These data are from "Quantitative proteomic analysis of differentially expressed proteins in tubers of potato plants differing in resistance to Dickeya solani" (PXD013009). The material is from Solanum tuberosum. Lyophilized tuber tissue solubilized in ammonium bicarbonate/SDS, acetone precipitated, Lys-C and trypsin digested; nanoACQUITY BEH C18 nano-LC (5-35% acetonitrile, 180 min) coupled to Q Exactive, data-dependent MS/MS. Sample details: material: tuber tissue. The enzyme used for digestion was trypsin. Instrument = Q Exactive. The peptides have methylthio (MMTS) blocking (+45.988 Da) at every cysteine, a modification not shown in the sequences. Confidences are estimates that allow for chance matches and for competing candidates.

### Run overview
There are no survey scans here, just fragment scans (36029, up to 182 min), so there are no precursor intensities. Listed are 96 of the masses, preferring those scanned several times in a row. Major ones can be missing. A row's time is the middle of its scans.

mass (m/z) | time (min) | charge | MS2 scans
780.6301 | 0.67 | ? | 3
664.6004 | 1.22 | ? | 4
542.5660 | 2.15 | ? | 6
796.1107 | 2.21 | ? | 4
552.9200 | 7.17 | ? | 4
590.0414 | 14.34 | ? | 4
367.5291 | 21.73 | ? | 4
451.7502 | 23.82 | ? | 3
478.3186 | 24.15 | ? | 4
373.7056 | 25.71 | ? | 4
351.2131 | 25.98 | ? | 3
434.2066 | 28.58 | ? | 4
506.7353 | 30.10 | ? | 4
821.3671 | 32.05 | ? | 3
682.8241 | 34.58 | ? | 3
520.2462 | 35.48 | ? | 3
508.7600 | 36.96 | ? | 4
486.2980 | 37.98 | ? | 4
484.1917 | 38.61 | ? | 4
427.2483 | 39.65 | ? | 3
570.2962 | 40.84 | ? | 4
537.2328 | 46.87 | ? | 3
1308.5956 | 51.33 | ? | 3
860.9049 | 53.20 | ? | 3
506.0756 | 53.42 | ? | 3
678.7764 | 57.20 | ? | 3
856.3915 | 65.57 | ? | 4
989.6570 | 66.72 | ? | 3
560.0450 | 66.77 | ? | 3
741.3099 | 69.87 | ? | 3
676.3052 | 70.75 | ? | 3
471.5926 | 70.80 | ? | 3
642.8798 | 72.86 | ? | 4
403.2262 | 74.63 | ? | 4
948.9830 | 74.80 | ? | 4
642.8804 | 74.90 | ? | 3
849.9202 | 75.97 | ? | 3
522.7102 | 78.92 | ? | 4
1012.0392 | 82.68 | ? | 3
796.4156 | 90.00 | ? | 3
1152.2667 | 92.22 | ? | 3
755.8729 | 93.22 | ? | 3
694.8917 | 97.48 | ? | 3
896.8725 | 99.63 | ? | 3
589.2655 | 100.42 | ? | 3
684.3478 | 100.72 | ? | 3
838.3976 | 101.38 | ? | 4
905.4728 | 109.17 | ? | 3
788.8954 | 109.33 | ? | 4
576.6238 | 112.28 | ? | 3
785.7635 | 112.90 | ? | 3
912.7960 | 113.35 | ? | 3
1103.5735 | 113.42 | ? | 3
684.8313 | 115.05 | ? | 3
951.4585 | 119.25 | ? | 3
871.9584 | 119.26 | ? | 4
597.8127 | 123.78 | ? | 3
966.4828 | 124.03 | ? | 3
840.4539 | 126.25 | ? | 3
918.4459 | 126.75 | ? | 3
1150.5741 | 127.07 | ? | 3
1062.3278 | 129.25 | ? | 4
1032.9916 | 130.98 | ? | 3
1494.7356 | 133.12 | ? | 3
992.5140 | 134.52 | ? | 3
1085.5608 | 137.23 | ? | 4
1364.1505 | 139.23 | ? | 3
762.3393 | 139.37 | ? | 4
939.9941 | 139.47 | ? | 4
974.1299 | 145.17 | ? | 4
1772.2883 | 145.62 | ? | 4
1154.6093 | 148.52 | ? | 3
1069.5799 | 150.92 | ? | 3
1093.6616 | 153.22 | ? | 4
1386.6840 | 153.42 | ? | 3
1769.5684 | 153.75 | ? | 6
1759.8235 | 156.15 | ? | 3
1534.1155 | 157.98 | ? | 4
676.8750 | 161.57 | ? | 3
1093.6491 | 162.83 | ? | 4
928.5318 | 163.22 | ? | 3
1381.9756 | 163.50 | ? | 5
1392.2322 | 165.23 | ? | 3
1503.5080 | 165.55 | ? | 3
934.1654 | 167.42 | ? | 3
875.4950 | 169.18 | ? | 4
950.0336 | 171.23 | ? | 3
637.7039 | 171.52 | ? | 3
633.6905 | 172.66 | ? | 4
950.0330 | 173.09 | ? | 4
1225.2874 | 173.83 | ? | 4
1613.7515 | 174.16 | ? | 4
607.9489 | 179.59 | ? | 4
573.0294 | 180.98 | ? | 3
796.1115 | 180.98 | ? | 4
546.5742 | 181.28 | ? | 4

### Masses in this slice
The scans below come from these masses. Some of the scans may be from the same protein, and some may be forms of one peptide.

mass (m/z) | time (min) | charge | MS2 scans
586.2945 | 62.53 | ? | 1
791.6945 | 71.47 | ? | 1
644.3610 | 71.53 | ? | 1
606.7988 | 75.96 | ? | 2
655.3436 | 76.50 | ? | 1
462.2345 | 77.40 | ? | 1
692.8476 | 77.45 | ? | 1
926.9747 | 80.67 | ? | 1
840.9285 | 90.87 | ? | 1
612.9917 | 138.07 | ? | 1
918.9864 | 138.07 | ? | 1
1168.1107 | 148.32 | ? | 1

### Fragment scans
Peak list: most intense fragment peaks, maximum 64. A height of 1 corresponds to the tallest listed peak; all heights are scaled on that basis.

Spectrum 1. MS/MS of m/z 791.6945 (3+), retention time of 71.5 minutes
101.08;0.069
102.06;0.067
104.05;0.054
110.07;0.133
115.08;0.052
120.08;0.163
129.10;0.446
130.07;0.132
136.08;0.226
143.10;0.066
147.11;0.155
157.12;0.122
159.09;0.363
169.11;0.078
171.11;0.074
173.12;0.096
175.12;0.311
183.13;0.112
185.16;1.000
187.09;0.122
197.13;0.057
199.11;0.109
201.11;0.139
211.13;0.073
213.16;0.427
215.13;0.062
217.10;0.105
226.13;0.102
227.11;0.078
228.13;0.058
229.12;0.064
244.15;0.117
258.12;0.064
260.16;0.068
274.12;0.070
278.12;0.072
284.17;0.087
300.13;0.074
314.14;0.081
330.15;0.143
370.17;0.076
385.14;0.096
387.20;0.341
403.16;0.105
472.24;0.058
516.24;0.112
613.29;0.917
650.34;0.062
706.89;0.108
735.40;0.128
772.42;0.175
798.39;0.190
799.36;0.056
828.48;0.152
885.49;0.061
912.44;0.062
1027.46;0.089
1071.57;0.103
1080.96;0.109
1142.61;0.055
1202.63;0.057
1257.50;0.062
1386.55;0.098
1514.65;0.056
Candidate: IVADSEIMKEDDNNWPEPDR (prob. 99%)
What each peak is: Imm-E (102.06) | Imm-M (104.05) | Imm-W (159.09) | y1 (175.12) | y3-NH3 (370.17) | y3 (387.20) | y4 (516.24) | y5 (613.29) | y6 (799.36) | y8 (1027.46) | y18++ (1080.96) | y10 (1257.50) | y11 (1386.55) | y12 (1514.65)

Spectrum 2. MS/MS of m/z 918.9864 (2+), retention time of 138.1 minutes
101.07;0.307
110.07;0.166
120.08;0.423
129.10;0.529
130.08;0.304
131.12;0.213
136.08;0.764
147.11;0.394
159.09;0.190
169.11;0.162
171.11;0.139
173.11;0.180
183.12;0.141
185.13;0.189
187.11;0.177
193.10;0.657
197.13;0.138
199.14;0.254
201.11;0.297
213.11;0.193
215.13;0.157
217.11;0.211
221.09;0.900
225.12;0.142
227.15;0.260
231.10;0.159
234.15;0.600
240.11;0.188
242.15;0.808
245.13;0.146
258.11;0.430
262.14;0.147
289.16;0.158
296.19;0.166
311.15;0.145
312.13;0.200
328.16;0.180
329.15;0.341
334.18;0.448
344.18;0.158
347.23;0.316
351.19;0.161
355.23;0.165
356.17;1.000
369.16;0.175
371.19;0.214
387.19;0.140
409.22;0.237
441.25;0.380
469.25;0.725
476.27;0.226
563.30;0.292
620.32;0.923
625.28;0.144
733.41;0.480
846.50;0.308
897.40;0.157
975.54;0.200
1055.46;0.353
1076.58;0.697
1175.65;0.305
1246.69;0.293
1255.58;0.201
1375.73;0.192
Candidate: GYLQEAVTELLGSEISK (prob. 99%)
What each peak is: Imm-Y (136.08) | y1 (147.11) | a2 (193.10) | b2 (221.09) | y2 (234.15) | b3 (334.18) | TEL internal (344.18) | y3 (347.23) | LQE internal (371.19) | LGSE internal (387.19) | y4 (476.27) | y5 (563.30) | y6 (620.32) | y7 (733.41) | y8 (846.50) | y9 (975.54) | y10 (1076.58) | y11 (1175.65) | y12 (1246.69) | y13 (1375.73)

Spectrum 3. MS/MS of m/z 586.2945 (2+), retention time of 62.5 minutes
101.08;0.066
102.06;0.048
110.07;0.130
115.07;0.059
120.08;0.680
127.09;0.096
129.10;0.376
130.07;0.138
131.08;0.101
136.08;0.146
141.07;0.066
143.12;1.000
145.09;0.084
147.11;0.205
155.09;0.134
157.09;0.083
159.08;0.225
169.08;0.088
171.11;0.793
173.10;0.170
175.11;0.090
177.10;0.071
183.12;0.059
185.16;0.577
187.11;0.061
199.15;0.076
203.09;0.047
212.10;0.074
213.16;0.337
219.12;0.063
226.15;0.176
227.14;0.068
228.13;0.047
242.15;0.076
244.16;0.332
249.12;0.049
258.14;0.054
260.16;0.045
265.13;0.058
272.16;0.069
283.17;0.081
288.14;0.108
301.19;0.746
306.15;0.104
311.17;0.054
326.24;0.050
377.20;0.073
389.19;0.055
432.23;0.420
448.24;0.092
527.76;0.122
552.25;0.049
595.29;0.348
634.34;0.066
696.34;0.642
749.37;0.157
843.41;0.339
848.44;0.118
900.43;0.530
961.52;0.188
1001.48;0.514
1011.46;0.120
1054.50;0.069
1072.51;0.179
Candidate: VATGFTYMGPK (prob. 99%)
What each peak is: Imm-F (120.08) | Imm-Y (136.08) | a2 (143.12) | b2 (171.11) | y2-NH3 (227.14) | y2 (244.16) | FT internal (249.12) | b3 (272.16) | y3 (301.19) | TGF internal (306.15) | b4-H2O (311.17) | y4 (432.23) | y10-H2O++ (527.76) | y5 (595.29) | y6 (696.34) | y7 (843.41) | y8 (900.43) | y9 (1001.48) | y10-H2O (1054.50) | y10 (1072.51)

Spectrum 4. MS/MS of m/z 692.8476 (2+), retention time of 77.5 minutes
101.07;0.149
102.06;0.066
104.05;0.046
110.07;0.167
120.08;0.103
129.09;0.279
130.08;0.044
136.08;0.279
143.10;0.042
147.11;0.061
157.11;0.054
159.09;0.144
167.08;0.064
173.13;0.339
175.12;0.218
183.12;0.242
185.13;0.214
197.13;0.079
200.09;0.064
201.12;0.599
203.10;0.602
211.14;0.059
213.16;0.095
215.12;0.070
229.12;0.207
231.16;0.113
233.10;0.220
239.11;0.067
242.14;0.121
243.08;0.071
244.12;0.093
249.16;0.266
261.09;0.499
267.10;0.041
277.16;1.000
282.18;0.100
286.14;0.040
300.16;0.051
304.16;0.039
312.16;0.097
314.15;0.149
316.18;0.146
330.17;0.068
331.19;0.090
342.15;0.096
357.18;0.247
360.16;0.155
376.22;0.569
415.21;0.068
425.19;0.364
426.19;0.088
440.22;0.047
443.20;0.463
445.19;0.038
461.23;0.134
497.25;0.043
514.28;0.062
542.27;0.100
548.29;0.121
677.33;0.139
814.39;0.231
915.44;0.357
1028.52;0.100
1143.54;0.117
Candidate: GALDITHEMLER (prob. 99%)
What each peak is: Imm-E (102.06) | Imm-M (104.05) | Imm-H (110.07) | y1 (175.12) | y2 (304.16) | b4 (357.18) | y4 (548.29) | y5 (677.33) | y6 (814.39) | y7 (915.44) | y8 (1028.52) | y9 (1143.54)

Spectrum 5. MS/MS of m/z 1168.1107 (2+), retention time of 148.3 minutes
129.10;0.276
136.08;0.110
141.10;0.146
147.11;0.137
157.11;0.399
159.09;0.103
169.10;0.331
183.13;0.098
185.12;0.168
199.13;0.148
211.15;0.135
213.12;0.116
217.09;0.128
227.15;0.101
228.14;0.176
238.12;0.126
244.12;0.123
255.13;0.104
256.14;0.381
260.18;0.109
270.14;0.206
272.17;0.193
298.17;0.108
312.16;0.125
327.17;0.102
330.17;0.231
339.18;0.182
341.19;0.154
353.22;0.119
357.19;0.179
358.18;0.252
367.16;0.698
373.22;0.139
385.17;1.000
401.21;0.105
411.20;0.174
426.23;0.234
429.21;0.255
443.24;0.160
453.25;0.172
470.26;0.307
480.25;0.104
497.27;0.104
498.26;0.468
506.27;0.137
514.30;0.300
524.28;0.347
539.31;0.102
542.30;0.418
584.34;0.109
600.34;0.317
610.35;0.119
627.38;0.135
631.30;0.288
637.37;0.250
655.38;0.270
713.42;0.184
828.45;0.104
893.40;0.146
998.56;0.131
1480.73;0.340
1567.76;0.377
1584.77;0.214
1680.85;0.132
Candidate: AIGGSGVLISPLTYIFDEETPR (prob. 90%)
What each peak is: Imm-Y (136.08) | y1-H2O (157.11) | ISP internal (298.17) | y3 (373.22) | a7 (514.30) | b7-H2O (524.28) | b7 (542.30) | a8 (627.38) | y5 (631.30) | b8-H2O (637.37) | b8 (655.38) | y7 (893.40) | y12 (1480.73) | y13 (1567.76) | y14 (1680.85)

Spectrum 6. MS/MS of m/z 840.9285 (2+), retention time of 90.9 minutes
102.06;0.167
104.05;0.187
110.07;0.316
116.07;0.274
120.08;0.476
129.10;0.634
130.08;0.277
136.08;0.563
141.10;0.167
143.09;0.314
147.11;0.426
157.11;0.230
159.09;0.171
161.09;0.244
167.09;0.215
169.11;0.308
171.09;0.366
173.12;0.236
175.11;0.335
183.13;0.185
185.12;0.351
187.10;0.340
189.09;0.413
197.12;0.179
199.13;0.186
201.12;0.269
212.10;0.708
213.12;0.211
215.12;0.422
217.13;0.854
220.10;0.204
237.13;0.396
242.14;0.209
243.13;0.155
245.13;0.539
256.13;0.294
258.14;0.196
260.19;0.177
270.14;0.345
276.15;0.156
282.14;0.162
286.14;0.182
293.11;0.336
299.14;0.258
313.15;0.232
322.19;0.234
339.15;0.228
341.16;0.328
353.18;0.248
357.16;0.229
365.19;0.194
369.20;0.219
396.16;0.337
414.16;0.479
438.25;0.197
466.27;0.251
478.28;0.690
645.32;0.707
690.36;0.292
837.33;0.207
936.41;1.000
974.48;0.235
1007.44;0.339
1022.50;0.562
Candidate: MILSYVDTLPTGNEK (prob. 90%)
What each peak is: Imm-M (104.05) | Imm-Y (136.08) | a2 (217.13) | b2 (245.13) | y2 (276.15) | y6 (645.32) | y9 (974.48)

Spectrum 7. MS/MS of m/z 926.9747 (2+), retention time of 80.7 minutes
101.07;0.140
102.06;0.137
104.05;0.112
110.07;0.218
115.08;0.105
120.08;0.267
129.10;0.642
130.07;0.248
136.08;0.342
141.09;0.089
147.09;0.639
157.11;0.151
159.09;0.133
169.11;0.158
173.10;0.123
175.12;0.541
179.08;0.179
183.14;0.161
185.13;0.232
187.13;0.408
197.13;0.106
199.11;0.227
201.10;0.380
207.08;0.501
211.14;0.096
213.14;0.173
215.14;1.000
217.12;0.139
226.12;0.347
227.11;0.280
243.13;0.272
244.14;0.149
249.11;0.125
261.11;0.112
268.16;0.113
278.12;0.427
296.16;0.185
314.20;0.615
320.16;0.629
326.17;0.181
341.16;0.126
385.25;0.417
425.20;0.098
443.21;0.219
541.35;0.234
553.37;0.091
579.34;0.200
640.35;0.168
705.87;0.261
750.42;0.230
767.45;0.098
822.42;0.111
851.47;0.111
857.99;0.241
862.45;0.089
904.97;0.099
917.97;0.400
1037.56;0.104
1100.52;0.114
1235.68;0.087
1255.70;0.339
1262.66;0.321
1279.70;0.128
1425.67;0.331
Candidate: ELAEMPQWTPERPLR (prob. 99%)
What each peak is: a1 (102.06) | Imm-M (104.05) | y1-H2O (157.11) | Imm-W (159.09) | y1 (175.12) | a2 (215.14) | b2 (243.13) | b3-H2O (296.16) | y3 (385.25) | b4-H2O (425.20) | b4 (443.21) | y4 (541.35) | y10++ (640.35) | y11++ (705.87) | y6-NH3 (750.42) | y6 (767.45) | y7-NH3 (851.47) | y14++ (862.45) | prec-H2O++ (917.97) | y8-NH3 (1037.56) | y10-NH3 (1262.66) | y10 (1279.70)

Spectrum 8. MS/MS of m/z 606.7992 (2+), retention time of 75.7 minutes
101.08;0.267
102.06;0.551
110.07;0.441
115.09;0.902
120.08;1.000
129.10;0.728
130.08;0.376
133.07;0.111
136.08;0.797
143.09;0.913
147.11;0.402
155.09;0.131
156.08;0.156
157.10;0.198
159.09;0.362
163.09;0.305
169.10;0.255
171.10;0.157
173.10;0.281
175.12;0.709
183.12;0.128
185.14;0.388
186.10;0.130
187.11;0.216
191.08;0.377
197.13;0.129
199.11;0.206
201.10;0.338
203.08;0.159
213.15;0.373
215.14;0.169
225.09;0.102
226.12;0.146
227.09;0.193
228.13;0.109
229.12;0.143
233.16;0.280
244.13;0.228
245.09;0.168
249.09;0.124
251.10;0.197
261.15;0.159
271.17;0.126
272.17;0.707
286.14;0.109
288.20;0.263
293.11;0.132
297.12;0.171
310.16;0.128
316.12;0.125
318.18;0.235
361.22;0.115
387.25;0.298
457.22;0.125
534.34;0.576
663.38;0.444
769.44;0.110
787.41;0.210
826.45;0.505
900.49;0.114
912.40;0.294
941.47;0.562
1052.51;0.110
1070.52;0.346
Candidate: AAEDYEFVIR (prob. 99%)
What each peak is: a2 (115.09) | Imm-F (120.08) | Imm-Y (136.08) | y1 (175.12) | y2 (288.20) | AED internal (316.12) | y4 (534.34) | y5 (663.38) | y6 (826.45) | y7 (941.47) | y8-H2O (1052.51) | y8 (1070.52)

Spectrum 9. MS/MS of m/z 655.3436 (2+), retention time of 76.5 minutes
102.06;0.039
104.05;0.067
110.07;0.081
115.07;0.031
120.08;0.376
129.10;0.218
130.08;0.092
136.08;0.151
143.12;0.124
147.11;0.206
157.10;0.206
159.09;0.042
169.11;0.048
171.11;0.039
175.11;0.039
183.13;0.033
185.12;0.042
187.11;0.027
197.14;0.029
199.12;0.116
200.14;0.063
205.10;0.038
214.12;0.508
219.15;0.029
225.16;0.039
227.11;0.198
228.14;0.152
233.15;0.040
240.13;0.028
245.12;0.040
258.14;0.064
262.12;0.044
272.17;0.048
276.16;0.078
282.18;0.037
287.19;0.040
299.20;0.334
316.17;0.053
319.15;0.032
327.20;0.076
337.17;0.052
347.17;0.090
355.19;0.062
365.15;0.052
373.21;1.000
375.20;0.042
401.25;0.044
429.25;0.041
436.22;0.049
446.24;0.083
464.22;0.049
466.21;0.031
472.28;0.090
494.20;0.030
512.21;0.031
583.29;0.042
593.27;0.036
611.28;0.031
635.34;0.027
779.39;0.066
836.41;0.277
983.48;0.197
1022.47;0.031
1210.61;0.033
Candidate: VGGLFGGSYVPEK (prob. 99%)
What each peak is: Imm-E (102.06) | Imm-F (120.08) | a2 (129.10) | Imm-Y (136.08) | y1 (147.11) | b2 (157.10) | GL internal (171.11) | FG internal (205.10) | b3 (214.12) | GGL internal (228.14) | y2-H2O (258.14) | y2 (276.16) | y3 (373.21) | y4 (472.28) | y5 (635.34) | y7 (779.39) | y8 (836.41) | y9 (983.48) | y12 (1210.61)

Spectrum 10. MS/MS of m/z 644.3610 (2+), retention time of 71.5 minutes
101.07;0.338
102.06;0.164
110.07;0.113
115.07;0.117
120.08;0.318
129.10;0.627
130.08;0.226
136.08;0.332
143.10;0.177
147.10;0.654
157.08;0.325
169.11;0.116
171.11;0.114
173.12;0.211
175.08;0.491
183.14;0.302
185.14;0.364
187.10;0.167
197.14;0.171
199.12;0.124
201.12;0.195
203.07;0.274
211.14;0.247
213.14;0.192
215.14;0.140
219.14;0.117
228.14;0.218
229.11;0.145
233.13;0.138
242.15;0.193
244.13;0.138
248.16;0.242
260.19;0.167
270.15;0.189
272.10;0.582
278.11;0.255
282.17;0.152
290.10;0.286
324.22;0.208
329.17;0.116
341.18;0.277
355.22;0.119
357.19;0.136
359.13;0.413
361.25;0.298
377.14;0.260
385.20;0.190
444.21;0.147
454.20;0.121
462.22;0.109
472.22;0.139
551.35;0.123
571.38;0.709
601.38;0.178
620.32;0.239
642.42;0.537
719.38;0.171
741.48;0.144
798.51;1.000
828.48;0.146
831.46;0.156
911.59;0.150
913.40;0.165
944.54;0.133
Candidate: SSDSLGVAPILTK (prob. 99%)
What each peak is: y2 (248.16) | b3 (290.10) | y3 (361.25) | b4 (377.14) | y5 (571.38) | y6 (642.42) | y7 (741.48) | y8 (798.51) | y9 (911.59)

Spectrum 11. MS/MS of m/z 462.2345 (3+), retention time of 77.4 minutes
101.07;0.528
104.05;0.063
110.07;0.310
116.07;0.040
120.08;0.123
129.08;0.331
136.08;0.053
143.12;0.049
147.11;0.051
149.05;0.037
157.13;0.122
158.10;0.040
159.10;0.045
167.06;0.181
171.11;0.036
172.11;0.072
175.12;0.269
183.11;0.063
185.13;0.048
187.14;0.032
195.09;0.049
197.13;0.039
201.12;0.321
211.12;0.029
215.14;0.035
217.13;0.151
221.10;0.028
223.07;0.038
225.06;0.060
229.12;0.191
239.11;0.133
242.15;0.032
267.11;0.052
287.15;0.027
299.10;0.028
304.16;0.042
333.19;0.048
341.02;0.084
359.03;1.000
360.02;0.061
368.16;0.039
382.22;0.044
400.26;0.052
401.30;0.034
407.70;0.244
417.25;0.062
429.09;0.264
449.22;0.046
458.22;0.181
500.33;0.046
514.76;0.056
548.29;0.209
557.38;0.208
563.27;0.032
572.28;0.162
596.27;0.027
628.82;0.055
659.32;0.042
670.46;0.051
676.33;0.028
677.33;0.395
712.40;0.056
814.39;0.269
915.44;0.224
The same neutral mass as scan 4, at another charge and at about the same time. The peaks in common include scan 4's y1, y2, y4, y5, y6 and y7.
Candidate: GALDITHEMLER (prob. 99%)
What each peak is: a2 (101.07) | Imm-M (104.05) | Imm-H (110.07) | y1 (175.12) | AL internal (185.13) | IT-H2O internal (197.13) | TH-CO internal (211.12) | IT internal (215.14) | TH-H2O internal (221.10) | TH internal (239.11) | b3 (242.15) | HE internal (267.11) | y2 (304.16) | THE internal (368.16) | y6++ (407.70) | y3 (417.25) | y7-H2O++ (449.22) | y7++ (458.22) | y8++ (514.76) | y4 (548.29) | y9-H2O++ (563.27) | y9++ (572.28) | y10++ (628.82) | y5-H2O (659.32) | y5 (677.33) | y6 (814.39) | y7 (915.44)

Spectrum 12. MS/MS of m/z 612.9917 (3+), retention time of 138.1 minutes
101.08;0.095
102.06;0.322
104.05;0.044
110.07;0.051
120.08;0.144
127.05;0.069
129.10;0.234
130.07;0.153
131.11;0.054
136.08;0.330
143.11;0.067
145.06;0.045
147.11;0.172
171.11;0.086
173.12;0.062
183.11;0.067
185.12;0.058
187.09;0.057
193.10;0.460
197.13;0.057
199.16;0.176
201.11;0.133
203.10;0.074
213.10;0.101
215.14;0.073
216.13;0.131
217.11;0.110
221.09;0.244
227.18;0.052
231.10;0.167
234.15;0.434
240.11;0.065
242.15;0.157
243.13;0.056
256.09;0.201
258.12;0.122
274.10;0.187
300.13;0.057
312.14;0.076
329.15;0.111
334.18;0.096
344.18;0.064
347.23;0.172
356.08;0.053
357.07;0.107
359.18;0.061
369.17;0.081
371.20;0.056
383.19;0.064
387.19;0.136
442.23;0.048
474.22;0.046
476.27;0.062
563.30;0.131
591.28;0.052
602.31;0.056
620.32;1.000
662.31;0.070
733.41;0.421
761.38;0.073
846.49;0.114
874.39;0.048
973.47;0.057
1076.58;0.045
The same neutral mass as scan 2, at another charge and at about the same time. Recurring here: scan 2's y2, y3, y4, y5, y6, y7, y8 and y10.
Candidate: GYLQEAVTELLGSEISK (prob. 99%)
What each peak is: Imm-E (102.06) | Imm-Y (136.08) | y1 (147.11) | a2 (193.10) | TE-CO internal (203.10) | b2 (221.09) | LL internal (227.18) | TE internal (231.10) | y2 (234.15) | LQ internal (242.15) | GSE-H2O internal (256.09) | GSE internal (274.10) | b3 (334.18) | TEL internal (344.18) | y3 (347.23) | LQE internal (371.20) | LGSE internal (387.19) | LQEA internal (442.23) | y4 (476.27) | y5 (563.30) | b5 (591.28) | y6-H2O (602.31) | y6 (620.32) | b6 (662.31) | y7 (733.41) | b7 (761.38) | y8 (846.49) | b9-H2O (973.47) | y10 (1076.58)

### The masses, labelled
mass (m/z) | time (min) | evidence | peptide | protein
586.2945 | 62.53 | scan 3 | VATGFTYMGPK | ATP phosphoribosyltransferase (M1CBT8)
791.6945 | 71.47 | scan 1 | IVADSEIMKEDDNNWPEPDR | Uncharacterized protein (A0ABQ7VJ63)
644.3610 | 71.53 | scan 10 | SSDSLGVAPILTK | HXKRP1
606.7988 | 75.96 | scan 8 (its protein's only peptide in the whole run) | AAEDYEFVIR | Probable 6-phosphogluconolactonase (A0ABQ7WLP8) (rests on one peptide)
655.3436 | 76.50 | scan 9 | VGGLFGGSYVPEK | HXKRP1
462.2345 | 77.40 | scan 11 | GALDITHEMLER | ATP phosphoribosyltransferase (M1CBT8)
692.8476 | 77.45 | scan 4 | GALDITHEMLER | ATP phosphoribosyltransferase (M1CBT8)
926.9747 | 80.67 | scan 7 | ELAEMPQWTPERPLR | ATP phosphoribosyltransferase (M1CBT8)
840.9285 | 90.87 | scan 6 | MILSYVDTLPTGNEK | HXKRP1
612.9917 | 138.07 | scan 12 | GYLQEAVTELLGSEISK | HXKRP1
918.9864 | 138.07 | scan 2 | GYLQEAVTELLGSEISK | HXKRP1
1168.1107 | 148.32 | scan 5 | AIGGSGVLISPLTYIFDEETPR | ATP phosphoribosyltransferase (M1CBT8)

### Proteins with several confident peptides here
- Scans 2, 6, 9, 10 and 12: 4 peptides of Phosphotransferase (HXKRP1, M1ALJ6). These scans cover residues 35-47, 84-98, 374-386 and 488-504 of its 533 residues.
- Scans 3, 4, 5, 7 and 11: 4 peptides of ATP phosphoribosyltransferase (LOC102596899, M1CBT8). These scans cover residues 175-200, 273-284 and 363-384 of its 394 residues.